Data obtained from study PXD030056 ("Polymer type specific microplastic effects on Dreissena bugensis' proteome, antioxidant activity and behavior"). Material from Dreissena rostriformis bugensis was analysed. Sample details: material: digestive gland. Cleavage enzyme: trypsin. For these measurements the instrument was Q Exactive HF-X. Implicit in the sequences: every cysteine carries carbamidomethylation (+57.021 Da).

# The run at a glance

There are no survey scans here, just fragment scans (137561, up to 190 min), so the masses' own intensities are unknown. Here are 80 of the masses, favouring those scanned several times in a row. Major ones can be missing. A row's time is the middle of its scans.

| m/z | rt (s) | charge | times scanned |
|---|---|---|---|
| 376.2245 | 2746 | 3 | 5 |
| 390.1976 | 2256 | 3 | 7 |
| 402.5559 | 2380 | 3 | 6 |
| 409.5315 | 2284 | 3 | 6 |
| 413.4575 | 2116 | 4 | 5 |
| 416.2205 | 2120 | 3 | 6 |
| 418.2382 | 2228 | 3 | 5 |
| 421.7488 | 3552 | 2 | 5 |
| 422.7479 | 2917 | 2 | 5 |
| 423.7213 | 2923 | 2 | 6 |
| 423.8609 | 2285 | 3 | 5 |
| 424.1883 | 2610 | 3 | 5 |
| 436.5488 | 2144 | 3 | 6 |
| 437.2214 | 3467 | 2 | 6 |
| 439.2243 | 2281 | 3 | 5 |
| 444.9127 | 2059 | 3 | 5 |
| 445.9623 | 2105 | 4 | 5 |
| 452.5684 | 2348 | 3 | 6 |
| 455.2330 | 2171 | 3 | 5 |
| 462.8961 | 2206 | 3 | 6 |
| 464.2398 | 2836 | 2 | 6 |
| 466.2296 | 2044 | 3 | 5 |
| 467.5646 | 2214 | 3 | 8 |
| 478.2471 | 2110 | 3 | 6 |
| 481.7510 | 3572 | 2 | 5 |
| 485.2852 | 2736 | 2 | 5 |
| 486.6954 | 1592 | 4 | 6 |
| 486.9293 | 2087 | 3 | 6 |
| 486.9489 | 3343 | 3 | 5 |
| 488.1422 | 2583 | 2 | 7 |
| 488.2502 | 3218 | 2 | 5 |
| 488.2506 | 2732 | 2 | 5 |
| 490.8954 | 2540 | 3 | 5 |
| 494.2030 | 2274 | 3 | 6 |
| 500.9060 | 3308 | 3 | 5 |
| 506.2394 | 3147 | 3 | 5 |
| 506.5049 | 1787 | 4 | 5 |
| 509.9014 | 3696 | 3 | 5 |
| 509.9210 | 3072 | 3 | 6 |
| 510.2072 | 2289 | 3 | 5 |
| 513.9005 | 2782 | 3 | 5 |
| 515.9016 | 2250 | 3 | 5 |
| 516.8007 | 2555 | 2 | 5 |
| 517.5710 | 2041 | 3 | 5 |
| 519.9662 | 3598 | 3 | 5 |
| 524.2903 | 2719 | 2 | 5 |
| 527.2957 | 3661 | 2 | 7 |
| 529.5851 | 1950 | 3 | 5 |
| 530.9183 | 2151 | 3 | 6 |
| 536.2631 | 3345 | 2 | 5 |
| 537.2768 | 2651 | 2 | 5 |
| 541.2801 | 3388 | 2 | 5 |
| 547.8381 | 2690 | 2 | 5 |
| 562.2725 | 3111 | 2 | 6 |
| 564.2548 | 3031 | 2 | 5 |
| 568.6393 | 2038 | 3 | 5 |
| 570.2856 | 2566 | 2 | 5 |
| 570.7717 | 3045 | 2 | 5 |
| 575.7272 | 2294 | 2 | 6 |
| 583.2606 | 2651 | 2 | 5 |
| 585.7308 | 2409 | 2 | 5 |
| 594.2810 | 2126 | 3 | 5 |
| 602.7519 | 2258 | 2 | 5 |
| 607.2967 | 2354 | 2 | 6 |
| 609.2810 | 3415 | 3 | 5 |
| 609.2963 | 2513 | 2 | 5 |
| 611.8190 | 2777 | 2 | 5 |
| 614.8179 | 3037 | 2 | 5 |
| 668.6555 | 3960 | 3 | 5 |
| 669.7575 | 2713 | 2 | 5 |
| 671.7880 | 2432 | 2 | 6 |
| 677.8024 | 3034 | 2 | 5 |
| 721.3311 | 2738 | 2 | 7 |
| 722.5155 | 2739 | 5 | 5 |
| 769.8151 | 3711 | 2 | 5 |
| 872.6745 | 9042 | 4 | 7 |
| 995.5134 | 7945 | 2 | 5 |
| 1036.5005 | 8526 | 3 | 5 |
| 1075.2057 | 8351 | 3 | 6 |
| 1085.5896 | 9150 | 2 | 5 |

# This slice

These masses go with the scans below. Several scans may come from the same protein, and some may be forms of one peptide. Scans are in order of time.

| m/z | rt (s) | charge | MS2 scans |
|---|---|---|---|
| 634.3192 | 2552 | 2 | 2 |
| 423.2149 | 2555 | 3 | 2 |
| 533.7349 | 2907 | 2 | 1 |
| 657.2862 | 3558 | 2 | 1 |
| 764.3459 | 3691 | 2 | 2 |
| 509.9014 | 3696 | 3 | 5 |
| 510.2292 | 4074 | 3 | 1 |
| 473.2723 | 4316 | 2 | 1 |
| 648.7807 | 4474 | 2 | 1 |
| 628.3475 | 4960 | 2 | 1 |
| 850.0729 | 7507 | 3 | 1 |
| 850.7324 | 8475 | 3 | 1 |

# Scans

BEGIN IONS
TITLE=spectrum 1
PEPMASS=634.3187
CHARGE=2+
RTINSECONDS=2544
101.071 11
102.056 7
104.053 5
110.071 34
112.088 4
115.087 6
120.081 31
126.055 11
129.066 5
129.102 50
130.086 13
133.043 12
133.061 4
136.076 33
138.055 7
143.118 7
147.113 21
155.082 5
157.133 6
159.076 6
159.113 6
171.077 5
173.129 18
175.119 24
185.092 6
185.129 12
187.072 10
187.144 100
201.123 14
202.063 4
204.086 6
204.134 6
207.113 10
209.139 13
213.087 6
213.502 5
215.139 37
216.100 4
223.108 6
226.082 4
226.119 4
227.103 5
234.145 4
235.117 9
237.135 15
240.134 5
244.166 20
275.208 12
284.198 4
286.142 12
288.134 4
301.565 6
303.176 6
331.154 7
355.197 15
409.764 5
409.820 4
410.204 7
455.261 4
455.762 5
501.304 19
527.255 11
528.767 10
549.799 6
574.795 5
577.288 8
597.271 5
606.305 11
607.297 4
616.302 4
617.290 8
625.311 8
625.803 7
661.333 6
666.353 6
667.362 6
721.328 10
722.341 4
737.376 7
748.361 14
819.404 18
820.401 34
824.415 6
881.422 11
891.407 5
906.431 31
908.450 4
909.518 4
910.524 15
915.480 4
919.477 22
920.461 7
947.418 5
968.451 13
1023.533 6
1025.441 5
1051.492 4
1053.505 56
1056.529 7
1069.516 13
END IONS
Shortlist:
- TIFSASCPEKK (almost certain)
Ion assignments: {"Imm-E": 102.056, "Imm-F": 120.081, "y(1)-H2O": 129.102, "y(1)-NH3": 130.086, "Imm-C(cam)": 133.043, "y(1)": 147.113, "a(2)": 187.144, "b(2)": 215.139, "y(2)": 275.208, "internal PEK": 355.197, "y(7)++": 410.204, "y(4)": 501.304, "y(9)++": 527.255, "y(10)-H2O++": 574.795, "precursor-H2O++": 625.311, "precursor-NH3++": 625.803, "y(5)": 661.333, "y(6)": 748.361, "y(7)": 819.404, "y(8)": 906.431, "y(9)": 1053.505}

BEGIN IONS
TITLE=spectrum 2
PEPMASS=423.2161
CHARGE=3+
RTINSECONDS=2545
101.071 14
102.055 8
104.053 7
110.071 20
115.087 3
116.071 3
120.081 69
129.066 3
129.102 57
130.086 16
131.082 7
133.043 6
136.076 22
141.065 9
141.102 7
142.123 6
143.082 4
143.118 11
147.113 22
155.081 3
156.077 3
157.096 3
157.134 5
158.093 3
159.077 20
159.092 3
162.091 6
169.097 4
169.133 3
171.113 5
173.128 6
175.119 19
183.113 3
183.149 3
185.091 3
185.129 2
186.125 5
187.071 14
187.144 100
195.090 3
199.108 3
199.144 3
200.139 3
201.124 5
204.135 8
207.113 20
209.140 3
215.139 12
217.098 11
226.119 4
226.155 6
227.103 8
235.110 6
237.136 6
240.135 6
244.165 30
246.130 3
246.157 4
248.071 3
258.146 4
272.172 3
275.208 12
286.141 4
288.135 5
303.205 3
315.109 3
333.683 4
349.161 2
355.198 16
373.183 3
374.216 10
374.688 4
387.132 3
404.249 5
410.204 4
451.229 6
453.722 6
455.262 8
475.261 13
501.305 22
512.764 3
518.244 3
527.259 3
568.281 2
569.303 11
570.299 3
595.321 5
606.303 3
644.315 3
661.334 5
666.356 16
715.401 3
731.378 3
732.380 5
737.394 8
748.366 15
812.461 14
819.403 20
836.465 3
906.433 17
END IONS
Same neutral mass as scan 1, at another charge and at about the same time. Recurring here: that scan's y(2), y(4), y(5), y(6), y(7), y(7)++, y(8) and y(9)++.
Shortlist:
- TIFSASCPEKK (almost certain)
Ion assignments: {"Imm-E": 102.055, "Imm-F": 120.081, "y(1)-H2O": 129.102, "y(1)-NH3": 130.086, "Imm-C(cam)": 133.043, "y(1)": 147.113, "a(2)": 187.144, "b(2)": 215.139, "y(2)": 275.208, "internal PEK": 355.198, "y(6)++": 374.688, "internal CPE": 387.132, "y(3)": 404.249, "y(7)++": 410.204, "y(8)++": 453.722, "y(4)": 501.305, "y(9)-H2O++": 518.244, "y(9)++": 527.259, "y(5)-NH3": 644.315, "y(5)": 661.334, "y(6)": 748.366, "y(7)": 819.403, "y(8)": 906.433}

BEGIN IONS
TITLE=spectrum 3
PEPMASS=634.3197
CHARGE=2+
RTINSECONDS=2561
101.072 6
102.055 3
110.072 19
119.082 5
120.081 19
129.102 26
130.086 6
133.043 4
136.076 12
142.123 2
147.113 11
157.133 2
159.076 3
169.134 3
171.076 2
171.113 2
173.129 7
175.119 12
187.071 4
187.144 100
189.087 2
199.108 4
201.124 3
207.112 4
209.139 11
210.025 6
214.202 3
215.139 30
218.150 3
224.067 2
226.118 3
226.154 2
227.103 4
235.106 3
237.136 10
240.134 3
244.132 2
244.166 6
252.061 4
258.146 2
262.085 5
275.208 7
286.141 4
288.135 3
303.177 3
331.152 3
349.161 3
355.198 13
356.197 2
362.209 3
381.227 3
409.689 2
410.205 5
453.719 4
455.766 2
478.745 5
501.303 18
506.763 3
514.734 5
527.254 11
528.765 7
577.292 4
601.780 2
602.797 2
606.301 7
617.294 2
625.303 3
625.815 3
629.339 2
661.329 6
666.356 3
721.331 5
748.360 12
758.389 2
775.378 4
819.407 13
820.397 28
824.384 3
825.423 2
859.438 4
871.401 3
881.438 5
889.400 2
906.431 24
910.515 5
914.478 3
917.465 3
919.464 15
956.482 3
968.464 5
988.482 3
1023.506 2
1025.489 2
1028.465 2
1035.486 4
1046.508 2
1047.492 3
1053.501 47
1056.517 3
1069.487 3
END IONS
Same neutral mass as scan 2, at another charge and at about the same time. Recurring here: that scan's y(4), y(5), y(6), y(7), y(7)++, y(8), y(8)++ and y(9)++.
Shortlist:
- TIFSASCPEKK (almost certain)
Ion assignments: {"Imm-E": 102.055, "Imm-F": 120.081, "y(1)-H2O": 129.102, "y(1)-NH3": 130.086, "Imm-C(cam)": 133.043, "y(1)": 147.113, "internal SA": 159.076, "a(2)": 187.144, "internal PE-CO": 199.108, "internal FS-CO": 207.112, "b(2)": 215.139, "internal PE": 227.103, "internal FS": 235.106, "internal EK-H2O": 240.134, "internal EK": 258.146, "y(2)": 275.208, "internal PEK": 355.198, "b(3)": 362.209, "y(7)++": 410.205, "y(8)++": 453.719, "y(4)": 501.303, "y(9)++": 527.254, "precursor-NH3++": 625.815, "y(5)": 661.329, "y(6)": 748.360, "y(7)": 819.407, "y(8)-NH3": 889.400, "y(8)": 906.431, "y(9)-H2O": 1035.486, "y(9)": 1053.501}

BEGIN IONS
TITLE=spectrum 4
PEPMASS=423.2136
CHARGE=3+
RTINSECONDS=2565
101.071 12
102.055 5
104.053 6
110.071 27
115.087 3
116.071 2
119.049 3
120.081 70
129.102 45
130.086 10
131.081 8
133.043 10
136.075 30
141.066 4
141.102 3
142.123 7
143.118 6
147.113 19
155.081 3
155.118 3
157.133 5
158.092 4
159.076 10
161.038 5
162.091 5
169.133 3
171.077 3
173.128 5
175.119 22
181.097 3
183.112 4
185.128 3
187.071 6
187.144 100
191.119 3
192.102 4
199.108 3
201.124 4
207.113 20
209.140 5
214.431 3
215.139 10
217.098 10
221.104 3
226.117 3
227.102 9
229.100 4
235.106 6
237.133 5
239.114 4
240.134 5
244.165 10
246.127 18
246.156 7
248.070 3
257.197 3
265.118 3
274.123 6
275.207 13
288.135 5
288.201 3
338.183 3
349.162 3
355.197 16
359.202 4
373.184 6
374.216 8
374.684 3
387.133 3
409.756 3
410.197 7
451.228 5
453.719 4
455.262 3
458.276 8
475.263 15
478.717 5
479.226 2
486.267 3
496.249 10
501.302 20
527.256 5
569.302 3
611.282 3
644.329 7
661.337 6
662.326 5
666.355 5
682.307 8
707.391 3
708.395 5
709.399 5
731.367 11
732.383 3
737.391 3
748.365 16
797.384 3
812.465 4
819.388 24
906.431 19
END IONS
Same neutral mass as scan 1, at another charge and at about the same time. Shared peaks include scan 1's y(1), y(2), y(4), y(5), y(6), y(7)++, y(8) and y(9)++.
Shortlist:
- TIFSASCPEKK (highly likely)
Ion assignments: {"Imm-E": 102.055, "Imm-F": 120.081, "y(1)-H2O": 129.102, "y(1)-NH3": 130.086, "Imm-C(cam)": 133.043, "y(1)": 147.113, "a(2)": 187.144, "b(2)": 215.139, "y(2)-H2O": 257.197, "y(2)": 275.207, "internal PEK": 355.197, "y(6)++": 374.684, "internal CPE": 387.133, "y(7)++": 410.197, "y(8)++": 453.719, "y(4)": 501.302, "y(9)++": 527.256, "y(5)": 661.337, "y(6)": 748.365, "y(8)": 906.431}

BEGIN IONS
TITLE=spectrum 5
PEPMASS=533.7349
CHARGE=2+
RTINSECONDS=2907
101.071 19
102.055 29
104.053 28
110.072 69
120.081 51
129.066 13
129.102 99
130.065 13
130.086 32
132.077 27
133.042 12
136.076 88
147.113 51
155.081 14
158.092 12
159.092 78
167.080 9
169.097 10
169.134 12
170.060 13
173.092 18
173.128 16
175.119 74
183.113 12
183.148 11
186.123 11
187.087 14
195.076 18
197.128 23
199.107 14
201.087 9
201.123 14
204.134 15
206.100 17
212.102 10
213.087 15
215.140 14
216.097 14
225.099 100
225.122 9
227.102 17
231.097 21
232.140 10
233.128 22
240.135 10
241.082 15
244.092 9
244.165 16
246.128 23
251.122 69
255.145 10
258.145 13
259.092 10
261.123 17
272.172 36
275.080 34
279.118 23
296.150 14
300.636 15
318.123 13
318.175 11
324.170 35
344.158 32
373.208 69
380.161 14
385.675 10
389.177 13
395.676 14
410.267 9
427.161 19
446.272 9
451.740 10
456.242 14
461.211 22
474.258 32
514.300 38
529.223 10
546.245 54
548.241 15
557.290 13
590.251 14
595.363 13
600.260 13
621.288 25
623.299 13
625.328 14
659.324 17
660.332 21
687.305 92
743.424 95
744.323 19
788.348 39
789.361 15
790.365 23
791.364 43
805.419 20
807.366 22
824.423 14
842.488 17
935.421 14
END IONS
Shortlist:
- MFTPENGDR (almost certain)
Ion assignments: {"Imm-E": 102.055, "Imm-M": 104.053, "Imm-F": 120.081, "y(1)-NH3": 158.092, "y(1)": 175.119, "a(2)": 251.122, "b(2)": 279.118, "y(6)++": 344.158, "b(3)": 380.161, "y(7)-H2O++": 385.675, "y(4)": 461.211, "y(5)": 590.251, "y(6)": 687.305, "y(7)": 788.348, "y(8)": 935.421}

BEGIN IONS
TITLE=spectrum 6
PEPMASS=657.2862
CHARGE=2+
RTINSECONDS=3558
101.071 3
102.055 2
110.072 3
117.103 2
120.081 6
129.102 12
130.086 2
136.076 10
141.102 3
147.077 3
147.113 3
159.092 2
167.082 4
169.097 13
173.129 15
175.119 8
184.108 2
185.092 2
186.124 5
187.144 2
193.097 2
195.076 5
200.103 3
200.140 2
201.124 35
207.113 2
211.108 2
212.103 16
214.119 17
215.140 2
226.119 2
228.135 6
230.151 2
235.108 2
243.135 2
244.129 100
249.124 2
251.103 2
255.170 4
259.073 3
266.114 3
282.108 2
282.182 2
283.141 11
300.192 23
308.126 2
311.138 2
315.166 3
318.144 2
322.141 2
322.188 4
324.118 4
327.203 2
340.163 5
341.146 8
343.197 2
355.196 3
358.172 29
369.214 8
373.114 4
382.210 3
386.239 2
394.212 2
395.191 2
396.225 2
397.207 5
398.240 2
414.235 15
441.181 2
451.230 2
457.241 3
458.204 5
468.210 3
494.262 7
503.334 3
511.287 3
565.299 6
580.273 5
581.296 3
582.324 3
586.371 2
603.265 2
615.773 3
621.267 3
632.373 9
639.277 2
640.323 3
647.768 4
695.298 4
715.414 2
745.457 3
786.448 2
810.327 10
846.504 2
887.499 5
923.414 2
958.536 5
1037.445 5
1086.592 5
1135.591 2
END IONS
Shortlist:
- QM(+15.99)NIDDEEFR via the M+1 peak (highly likely)
Ion assignments: {"a(1)": 101.071, "Imm-E": 102.055, "Imm-F": 120.081, "y(1)": 175.119, "b(2)-CH4SO": 212.103, "b(2)-NH3": 259.073, "y(2)": 322.188, "b(3)-NH3": 373.114, "y(3)": 451.230, "y(4)": 580.273, "precursor-H2O++": 647.768, "y(5)": 695.298, "y(6)": 810.327, "y(7)": 923.414, "y(8)": 1037.445}

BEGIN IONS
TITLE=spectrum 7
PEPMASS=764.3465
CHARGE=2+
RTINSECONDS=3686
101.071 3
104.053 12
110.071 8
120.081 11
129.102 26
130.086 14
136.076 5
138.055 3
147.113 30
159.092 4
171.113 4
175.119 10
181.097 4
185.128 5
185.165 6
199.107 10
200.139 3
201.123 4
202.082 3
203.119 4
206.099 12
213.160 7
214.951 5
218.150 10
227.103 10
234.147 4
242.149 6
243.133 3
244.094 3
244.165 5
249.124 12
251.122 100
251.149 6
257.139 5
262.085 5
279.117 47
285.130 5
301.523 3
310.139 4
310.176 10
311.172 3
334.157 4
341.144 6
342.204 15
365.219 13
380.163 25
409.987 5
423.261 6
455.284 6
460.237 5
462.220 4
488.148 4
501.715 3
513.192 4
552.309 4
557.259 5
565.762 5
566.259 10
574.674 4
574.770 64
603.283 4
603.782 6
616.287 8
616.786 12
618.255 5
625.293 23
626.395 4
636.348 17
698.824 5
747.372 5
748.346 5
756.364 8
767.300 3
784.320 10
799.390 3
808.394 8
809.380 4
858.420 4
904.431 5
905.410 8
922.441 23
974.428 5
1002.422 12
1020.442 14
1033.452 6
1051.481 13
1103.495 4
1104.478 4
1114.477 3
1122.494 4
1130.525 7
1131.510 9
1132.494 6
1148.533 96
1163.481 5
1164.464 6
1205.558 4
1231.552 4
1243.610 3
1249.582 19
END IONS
Compared with scan 5, the neutral mass is about 461.22 Da heavier. Recurring here: that scan's b(2) and b(3). Shifted by that mass, divided by the ion's charge: that scan's y(1) to 636.348 (y(5) here), y(4) to 922.441 (y(8) here), y(5) to 1051.481 (y(9) here), y(6) to 1148.533 (y(10) here), y(6)++ to 574.770 (y(10)++ here).
Shortlist:
- MFTPENGDRDFAK (almost certain)
Ion assignments: {"Imm-M": 104.053, "Imm-F": 120.081, "y(1)-H2O": 129.102, "y(1)-NH3": 130.086, "y(1)": 147.113, "internal TP-CO": 171.113, "internal TP-H2O": 181.097, "internal TP": 199.107, "y(2)-H2O": 200.139, "y(2)-NH3": 201.123, "y(2)": 218.150, "internal PE": 227.103, "internal EN": 244.094, "internal FT": 249.124, "a(2)": 251.122, "b(2)": 279.117, "internal PEN": 341.144, "y(3)": 365.219, "b(3)": 380.163, "internal PENGD": 513.192, "y(10)-H2O++": 565.762, "y(10)-NH3++": 566.259, "y(10)++": 574.770, "y(11)-H2O++": 616.287, "y(11)-NH3++": 616.786, "y(11)++": 625.293, "y(5)": 636.348, "y(12)++": 698.824, "y(7)": 808.394, "y(8)-H2O": 904.431, "y(8)-NH3": 905.410, "y(8)": 922.441, "y(9)": 1051.481, "y(10)-H2O": 1130.525, "y(10)-NH3": 1131.510, "y(10)": 1148.533, "b(10)": 1163.481, "y(11)": 1249.582}

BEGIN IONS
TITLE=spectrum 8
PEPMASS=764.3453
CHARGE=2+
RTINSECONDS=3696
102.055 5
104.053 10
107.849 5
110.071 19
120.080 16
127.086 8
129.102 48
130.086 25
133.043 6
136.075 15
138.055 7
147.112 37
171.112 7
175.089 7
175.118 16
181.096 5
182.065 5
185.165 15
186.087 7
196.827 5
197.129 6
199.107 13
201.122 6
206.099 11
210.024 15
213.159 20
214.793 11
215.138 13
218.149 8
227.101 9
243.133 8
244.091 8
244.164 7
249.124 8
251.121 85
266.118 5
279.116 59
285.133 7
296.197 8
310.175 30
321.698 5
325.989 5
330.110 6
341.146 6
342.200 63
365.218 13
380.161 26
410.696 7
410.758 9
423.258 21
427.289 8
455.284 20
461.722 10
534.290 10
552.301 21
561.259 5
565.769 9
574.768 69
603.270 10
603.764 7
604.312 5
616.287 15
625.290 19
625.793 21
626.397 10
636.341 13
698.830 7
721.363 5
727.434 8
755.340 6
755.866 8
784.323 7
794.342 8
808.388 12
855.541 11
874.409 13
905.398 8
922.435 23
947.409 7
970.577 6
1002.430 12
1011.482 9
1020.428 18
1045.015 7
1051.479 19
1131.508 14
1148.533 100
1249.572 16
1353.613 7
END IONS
The same precursor as scan 7 and at about the same time. Shared peaks include that scan's y(7), y(8), y(9), y(10), y(10)++, y(11), y(11)++ and y(12)++.
Shortlist:
- MFTPENGDRDFAK (almost certain)
Ion assignments: {"Imm-E": 102.055, "Imm-M": 104.053, "Imm-F": 120.080, "y(1)-H2O": 129.102, "y(1)-NH3": 130.086, "y(1)": 147.112, "internal TP-CO": 171.112, "internal TP-H2O": 181.096, "internal TP": 199.107, "y(2)-NH3": 201.122, "y(2)": 218.149, "internal PE": 227.101, "internal EN": 244.091, "internal FT": 249.124, "a(2)": 251.121, "b(2)": 279.116, "internal PEN": 341.146, "y(3)": 365.218, "b(3)": 380.161, "y(8)++": 461.722, "y(10)-H2O++": 565.769, "y(10)++": 574.768, "y(11)-H2O++": 616.287, "y(11)++": 625.290, "y(11)++ isotope": 625.793, "y(5)": 636.341, "y(12)++": 698.830, "precursor-H2O++": 755.340, "y(7)": 808.388, "y(8)-NH3": 905.398, "y(8)": 922.435, "y(9)": 1051.479, "y(10)-NH3": 1131.508, "y(10)": 1148.533, "y(11)": 1249.572}

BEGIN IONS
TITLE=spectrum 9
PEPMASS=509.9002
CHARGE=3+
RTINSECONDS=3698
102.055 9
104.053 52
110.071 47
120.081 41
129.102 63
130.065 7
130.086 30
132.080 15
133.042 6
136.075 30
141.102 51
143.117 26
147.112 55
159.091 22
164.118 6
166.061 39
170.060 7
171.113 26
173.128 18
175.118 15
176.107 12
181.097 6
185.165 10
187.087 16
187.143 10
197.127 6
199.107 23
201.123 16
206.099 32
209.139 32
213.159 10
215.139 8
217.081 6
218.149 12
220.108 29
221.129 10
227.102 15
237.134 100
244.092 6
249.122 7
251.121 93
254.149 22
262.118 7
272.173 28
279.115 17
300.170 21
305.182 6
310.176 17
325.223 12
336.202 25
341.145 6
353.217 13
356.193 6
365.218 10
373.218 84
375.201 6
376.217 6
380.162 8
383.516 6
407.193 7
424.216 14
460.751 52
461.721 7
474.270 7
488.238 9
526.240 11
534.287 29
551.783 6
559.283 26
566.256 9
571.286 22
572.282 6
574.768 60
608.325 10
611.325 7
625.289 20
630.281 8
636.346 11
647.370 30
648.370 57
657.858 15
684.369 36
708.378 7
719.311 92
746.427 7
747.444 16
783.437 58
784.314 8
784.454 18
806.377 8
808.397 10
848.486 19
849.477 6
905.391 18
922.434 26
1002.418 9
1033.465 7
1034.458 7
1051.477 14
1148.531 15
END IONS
Same neutral mass as scan 7, in a different charge state and at about the same time. The peaks in common include that scan's y(3), y(5), y(7), y(8), y(9), y(10), y(10)++ and y(11)++.
Shortlist:
- MFTPENGDRDFAK (almost certain)
Ion assignments: {"Imm-E": 102.055, "Imm-M": 104.053, "Imm-F": 120.081, "y(1)-H2O": 129.102, "y(1)-NH3": 130.086, "y(1)": 147.112, "y(2)-NH3": 201.123, "y(2)": 218.149, "a(2)": 251.121, "b(2)": 279.115, "internal PEN": 341.145, "y(3)": 365.218, "b(3)": 380.162, "y(10)+++": 383.516, "y(8)++": 461.721, "y(9)++": 526.240, "y(10)-NH3++": 566.256, "y(10)++": 574.768, "y(11)++": 625.289, "y(5)": 636.346, "y(7)": 808.397, "y(8)": 922.434, "y(9)-H2O": 1033.465, "y(9)-NH3": 1034.458, "y(9)": 1051.477, "y(10)": 1148.531}
Looks chimeric with: VHVIFNYK, 2+, precursor 510.29. Ions: b(2) 237.134, y(2) 310.176, b(3) 336.202, y(3) 424.216, y(4) 571.286, y(5) 684.369, y(6) 783.437

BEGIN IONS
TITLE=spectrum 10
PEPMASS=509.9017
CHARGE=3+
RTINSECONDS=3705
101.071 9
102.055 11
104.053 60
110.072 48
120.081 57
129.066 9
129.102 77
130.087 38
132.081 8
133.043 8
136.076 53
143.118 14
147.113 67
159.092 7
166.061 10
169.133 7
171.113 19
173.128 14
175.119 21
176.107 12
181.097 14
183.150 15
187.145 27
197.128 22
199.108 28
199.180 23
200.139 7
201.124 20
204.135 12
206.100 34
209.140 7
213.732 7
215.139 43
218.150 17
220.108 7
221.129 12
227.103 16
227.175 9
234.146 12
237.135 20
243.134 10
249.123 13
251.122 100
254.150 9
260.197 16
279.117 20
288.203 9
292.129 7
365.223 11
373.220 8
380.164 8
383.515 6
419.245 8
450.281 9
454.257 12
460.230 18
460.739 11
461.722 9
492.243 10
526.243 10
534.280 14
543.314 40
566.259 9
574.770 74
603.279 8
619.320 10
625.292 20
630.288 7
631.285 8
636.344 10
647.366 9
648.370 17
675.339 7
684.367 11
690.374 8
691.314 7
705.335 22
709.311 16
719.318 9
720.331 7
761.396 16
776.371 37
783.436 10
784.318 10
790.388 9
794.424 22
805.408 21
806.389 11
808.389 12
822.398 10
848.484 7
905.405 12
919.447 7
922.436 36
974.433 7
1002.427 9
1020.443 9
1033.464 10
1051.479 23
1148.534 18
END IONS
Same precursor as scan 9 and at about the same time. Recurring here: scan 9's y(8), y(8)++, y(9), y(9)++, y(10), y(10)++, y(10)+++ and y(11)++.
Shortlist:
- MFTPENGDRDFAK (almost certain)
Ion assignments: {"Imm-E": 102.055, "Imm-M": 104.053, "Imm-F": 120.081, "y(1)-H2O": 129.102, "y(1)-NH3": 130.087, "y(1)": 147.113, "y(2)-H2O": 200.139, "y(2)-NH3": 201.124, "y(2)": 218.150, "a(2)": 251.122, "b(2)": 279.117, "y(3)": 365.223, "b(3)": 380.164, "y(10)+++": 383.515, "y(8)++": 461.722, "y(9)++": 526.243, "y(10)-NH3++": 566.259, "y(10)++": 574.770, "y(5)-NH3": 619.320, "y(11)++": 625.292, "y(5)": 636.344, "y(7)-H2O": 790.388, "y(7)": 808.389, "y(8)-NH3": 905.405, "y(8)": 922.436, "y(9)-H2O": 1033.464, "y(9)": 1051.479, "y(10)": 1148.534}

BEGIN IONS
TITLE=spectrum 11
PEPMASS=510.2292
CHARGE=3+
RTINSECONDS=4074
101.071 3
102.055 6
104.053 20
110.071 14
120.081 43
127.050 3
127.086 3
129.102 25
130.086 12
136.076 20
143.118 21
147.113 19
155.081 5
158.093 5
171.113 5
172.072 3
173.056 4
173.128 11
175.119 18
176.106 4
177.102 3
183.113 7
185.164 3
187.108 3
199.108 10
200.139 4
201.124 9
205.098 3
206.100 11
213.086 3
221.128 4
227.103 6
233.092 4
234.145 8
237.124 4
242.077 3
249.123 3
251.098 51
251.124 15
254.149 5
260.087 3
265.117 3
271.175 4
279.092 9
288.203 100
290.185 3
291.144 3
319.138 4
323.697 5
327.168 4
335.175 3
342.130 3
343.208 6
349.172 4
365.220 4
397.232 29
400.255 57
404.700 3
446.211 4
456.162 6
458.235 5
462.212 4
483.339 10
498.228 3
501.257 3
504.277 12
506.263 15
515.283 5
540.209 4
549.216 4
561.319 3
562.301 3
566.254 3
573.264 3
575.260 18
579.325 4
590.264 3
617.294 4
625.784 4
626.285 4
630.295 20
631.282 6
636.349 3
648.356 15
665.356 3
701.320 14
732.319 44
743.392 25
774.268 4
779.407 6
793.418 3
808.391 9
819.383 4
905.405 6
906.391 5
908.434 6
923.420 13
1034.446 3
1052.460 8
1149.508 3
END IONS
Against scan 10, the neutral mass is about 0.98 Da heavier. The peaks in common include scan 10's y(1), y(3), y(5) and y(7). Moved by the same mass, divided by the ion's charge: that scan's y(8) to 923.420, y(8)++ to 462.212, y(9) to 1052.460, y(10) to 1149.508, y(10)++ to 575.260.
Shortlist:
- MFTPEN(+0.98)GDRDFAK (almost certain)
Ion assignments: {"Imm-E": 102.055, "Imm-M": 104.053, "Imm-F": 120.081, "y(1)-H2O": 129.102, "y(1)-NH3": 130.086, "y(1)": 147.113, "y(3)++": 183.113, "y(2)-H2O": 200.139, "y(2)-NH3": 201.124, "a(2)": 251.124, "internal PEN(+0.98)": 342.130, "y(3)": 365.220, "y(7)++": 404.700, "y(8)++": 462.212, "y(10)-H2O++": 566.254, "y(10)++": 575.260, "y(11)++": 625.784, "y(11)++ isotope": 626.285, "y(5)": 636.349, "y(7)": 808.391, "y(8)-H2O": 905.405, "y(8)-NH3": 906.391, "y(8)": 923.420, "y(9)-H2O": 1034.446, "y(9)": 1052.460, "y(10)": 1149.508}

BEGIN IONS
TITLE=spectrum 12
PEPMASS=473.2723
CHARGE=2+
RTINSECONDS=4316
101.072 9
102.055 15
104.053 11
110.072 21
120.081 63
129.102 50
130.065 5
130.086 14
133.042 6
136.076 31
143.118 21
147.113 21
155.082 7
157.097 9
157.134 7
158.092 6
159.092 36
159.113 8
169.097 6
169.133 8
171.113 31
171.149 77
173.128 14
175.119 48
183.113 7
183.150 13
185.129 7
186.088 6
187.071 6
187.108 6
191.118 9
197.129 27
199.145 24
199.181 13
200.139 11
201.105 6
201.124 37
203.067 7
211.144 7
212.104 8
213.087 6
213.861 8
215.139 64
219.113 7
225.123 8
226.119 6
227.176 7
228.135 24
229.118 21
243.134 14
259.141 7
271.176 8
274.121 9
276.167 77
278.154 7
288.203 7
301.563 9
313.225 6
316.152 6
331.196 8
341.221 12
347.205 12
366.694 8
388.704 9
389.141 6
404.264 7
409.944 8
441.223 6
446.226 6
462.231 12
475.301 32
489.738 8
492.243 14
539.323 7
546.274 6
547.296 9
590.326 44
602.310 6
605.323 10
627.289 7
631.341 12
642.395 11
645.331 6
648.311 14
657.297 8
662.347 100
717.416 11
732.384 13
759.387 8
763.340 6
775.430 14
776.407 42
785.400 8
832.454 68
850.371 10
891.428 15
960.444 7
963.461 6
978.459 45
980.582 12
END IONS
Shortlist:
- IGIGLTDTR (almost certain)
Ion assignments: {"a(2)": 143.118, "y(1)-NH3": 158.092, "b(2)": 171.113, "y(1)": 175.119, "internal GIG": 228.135, "y(2)-NH3": 259.141, "y(2)": 276.167, "a(4)": 313.225, "b(4)": 341.221, "y(4)": 492.243, "y(5)": 605.323, "y(6)": 662.347, "y(7)": 775.430, "y(8)": 832.454}

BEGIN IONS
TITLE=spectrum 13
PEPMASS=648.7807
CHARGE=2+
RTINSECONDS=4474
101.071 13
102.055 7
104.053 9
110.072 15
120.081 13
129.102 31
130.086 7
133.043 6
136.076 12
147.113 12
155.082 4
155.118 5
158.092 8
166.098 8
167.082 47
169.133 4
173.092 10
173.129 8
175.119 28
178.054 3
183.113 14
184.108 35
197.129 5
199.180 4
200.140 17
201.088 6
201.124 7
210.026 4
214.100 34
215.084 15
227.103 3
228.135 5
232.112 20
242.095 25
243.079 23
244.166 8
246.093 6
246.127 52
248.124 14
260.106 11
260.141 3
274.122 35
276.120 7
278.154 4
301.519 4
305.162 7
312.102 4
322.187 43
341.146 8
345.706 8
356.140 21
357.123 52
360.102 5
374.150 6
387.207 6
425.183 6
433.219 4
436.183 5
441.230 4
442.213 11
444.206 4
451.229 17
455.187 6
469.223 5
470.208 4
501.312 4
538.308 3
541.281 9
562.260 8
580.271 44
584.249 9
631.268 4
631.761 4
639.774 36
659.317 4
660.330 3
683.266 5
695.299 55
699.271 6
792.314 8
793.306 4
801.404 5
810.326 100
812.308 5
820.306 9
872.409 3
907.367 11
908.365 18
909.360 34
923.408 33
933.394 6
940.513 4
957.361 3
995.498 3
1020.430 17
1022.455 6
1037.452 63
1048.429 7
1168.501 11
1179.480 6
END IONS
Shortlist:
- QMNIDDEEFR (almost certain)
Ion assignments: {"a(1)": 101.071, "Imm-E": 102.055, "Imm-M": 104.053, "Imm-F": 120.081, "y(1)-NH3": 158.092, "y(1)": 175.119, "internal NI-CO": 200.140, "internal NI": 228.135, "a(2)": 232.112, "b(2)-H2O": 242.095, "b(2)-NH3": 243.079, "internal MN": 246.093, "b(2)": 260.106, "y(2)-NH3": 305.162, "y(2)": 322.187, "b(3)-H2O": 356.140, "b(3)-NH3": 357.123, "internal DDE": 360.102, "b(3)": 374.150, "y(3)-H2O": 433.219, "y(3)": 451.229, "b(4)-H2O": 469.223, "b(4)-NH3": 470.208, "y(4)-H2O": 562.260, "y(4)": 580.271, "b(5)-H2O": 584.249, "precursor-H2O++": 639.774, "y(5)": 695.299, "b(6)-H2O": 699.271, "y(6)-H2O": 792.314, "y(6)-NH3": 793.306, "y(6)": 810.326, "y(7)": 923.408, "b(8)-H2O": 957.361, "y(8)-NH3": 1020.430, "y(8)": 1037.452, "y(9)": 1168.501}

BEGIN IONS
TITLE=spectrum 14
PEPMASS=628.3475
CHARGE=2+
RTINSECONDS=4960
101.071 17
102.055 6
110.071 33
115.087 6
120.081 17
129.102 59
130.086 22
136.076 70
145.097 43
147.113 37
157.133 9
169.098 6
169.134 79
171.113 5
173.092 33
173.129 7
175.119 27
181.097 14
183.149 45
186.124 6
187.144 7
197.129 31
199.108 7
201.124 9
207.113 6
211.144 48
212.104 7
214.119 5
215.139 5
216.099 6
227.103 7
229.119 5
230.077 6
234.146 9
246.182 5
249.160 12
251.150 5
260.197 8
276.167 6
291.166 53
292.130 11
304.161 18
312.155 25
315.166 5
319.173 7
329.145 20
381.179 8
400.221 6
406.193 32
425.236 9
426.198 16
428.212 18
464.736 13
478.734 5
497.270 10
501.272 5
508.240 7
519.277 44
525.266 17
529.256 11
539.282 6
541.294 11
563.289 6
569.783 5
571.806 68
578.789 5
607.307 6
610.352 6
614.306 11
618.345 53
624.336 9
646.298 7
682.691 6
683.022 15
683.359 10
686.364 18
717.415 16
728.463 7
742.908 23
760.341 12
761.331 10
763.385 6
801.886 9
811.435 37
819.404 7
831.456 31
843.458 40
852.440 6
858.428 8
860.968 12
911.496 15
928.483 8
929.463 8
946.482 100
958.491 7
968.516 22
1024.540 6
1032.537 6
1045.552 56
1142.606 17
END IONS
Shortlist:
- LPVDNVVLDGSK (almost certain)
Ion assignments: {"y(1)-H2O": 129.102, "y(1)-NH3": 130.086, "y(1)": 147.113, "a(2)": 183.149, "b(2)": 211.144, "y(2)": 234.146, "y(3)": 291.166, "internal PVD": 312.155, "internal VDN": 329.145, "y(4)": 406.193, "b(4)": 425.236, "internal PVDN": 426.198, "internal VDNV": 428.212, "y(9)-H2O++": 464.736, "y(5)-H2O": 501.272, "y(5)": 519.277, "internal PVDNV": 525.266, "b(5)": 539.282, "y(11)-NH3++": 563.289, "y(11)++": 571.806, "y(6)": 618.345, "internal PVDNVV": 624.336, "y(7)": 717.415, "y(8)": 831.456, "y(9)-NH3": 929.463, "y(9)": 946.482, "y(10)": 1045.552, "y(11)": 1142.606}

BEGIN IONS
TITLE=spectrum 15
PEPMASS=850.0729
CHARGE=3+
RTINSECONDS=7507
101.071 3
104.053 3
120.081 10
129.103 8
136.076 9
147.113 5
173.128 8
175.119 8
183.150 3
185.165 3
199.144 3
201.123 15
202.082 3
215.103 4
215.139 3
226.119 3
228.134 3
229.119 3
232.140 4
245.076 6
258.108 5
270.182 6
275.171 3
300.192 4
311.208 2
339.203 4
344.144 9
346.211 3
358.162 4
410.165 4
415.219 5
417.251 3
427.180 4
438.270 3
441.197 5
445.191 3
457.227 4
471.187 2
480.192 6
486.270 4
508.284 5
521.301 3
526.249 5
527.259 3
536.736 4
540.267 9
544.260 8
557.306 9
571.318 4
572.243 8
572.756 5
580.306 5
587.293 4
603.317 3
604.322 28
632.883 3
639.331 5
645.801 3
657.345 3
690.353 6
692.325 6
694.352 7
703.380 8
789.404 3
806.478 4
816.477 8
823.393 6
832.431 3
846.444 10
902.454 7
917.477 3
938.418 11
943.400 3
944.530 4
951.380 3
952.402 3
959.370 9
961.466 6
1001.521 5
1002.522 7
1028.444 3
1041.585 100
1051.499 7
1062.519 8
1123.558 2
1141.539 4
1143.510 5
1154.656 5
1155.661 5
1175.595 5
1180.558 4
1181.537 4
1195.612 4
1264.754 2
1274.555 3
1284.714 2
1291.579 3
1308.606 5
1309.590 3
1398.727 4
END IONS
Shortlist: unknown

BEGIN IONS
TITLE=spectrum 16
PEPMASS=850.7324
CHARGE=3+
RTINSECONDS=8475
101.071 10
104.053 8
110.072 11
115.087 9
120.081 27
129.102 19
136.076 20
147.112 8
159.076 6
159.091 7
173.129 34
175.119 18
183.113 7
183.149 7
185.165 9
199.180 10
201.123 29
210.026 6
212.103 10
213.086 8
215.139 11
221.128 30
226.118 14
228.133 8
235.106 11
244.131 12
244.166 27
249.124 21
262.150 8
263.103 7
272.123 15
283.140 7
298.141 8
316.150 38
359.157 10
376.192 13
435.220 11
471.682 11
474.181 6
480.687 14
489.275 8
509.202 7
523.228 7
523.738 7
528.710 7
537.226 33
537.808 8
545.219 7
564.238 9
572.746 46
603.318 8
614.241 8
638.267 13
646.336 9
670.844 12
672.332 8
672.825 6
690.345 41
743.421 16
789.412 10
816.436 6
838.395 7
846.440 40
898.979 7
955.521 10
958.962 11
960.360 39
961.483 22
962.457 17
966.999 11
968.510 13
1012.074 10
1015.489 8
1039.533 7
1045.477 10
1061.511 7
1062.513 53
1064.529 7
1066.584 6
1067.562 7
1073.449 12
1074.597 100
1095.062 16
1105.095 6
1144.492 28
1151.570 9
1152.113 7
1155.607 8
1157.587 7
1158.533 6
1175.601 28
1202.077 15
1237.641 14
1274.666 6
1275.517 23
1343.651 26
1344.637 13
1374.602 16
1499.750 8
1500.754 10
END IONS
Shortlist:
- NGDRDDATNVAM(+15.99)VITDGVSNINSR (almost certain)
Ion assignments: {"Imm-M": 104.053, "y(1)": 175.119, "y(2)": 262.150, "internal DGV": 272.123, "internal DGVS": 359.157, "y(3)": 376.192, "b(9)-NH3++": 471.682, "y(4)": 489.275, "y(5)": 603.318, "y(6)-H2O": 672.332, "y(6)": 690.345, "y(7)": 789.412, "y(8)": 846.440, "y(10)-NH3": 1045.477, "y(10)": 1062.513, "y(11)-H2O": 1157.587, "y(11)": 1175.601, "y(12)": 1274.666}

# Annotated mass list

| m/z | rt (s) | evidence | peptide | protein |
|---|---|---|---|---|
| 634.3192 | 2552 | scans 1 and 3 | TIFSASCPEKK | Uncharacterized protein (A0A9D4I679) |
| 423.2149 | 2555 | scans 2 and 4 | TIFSASCPEKK | Uncharacterized protein (A0A9D4I679) |
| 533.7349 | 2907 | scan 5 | MFTPENGDR | Uncharacterized protein (A0A9D4I679) |
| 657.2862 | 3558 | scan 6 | QM(+15.99)NIDDEEFR via the M+1 peak | Uncharacterized protein (A0A9D4I679) |
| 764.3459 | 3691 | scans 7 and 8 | MFTPENGDRDFAK | Uncharacterized protein (A0A9D4I679) |
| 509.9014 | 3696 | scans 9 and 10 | MFTPENGDRDFAK | Uncharacterized protein (A0A9D4I679) |
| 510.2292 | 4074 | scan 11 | MFTPEN(+0.98)GDRDFAK | Uncharacterized protein (A0A9D4I679) |
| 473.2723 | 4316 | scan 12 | IGIGLTDTR | Uncharacterized protein (A0A9D4I679) |
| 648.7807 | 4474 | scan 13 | QMNIDDEEFR | Uncharacterized protein (A0A9D4I679) |
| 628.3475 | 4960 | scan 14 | LPVDNVVLDGSK | Uncharacterized protein (A0A9D4I679) |
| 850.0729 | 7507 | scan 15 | unknown | - |
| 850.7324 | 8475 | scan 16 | NGDRDDATNVAM(+15.99)VITDGVSNINSR | Uncharacterized protein (A0A9D4I679) |

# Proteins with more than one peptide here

- Scans 1, 2, 3, 4, 5, 6, 7, 8, 9, 10, 11, 12, 13, 14 and 16: 7 peptides of Uncharacterized protein (DPMN_184266, A0A9D4I679, Dreissena polymorpha). These scans cover residues 2198-2221, 2240-2248, 2487-2497, 2889-2900, 3001-3010 and 3062-3074 of its 3539 residues.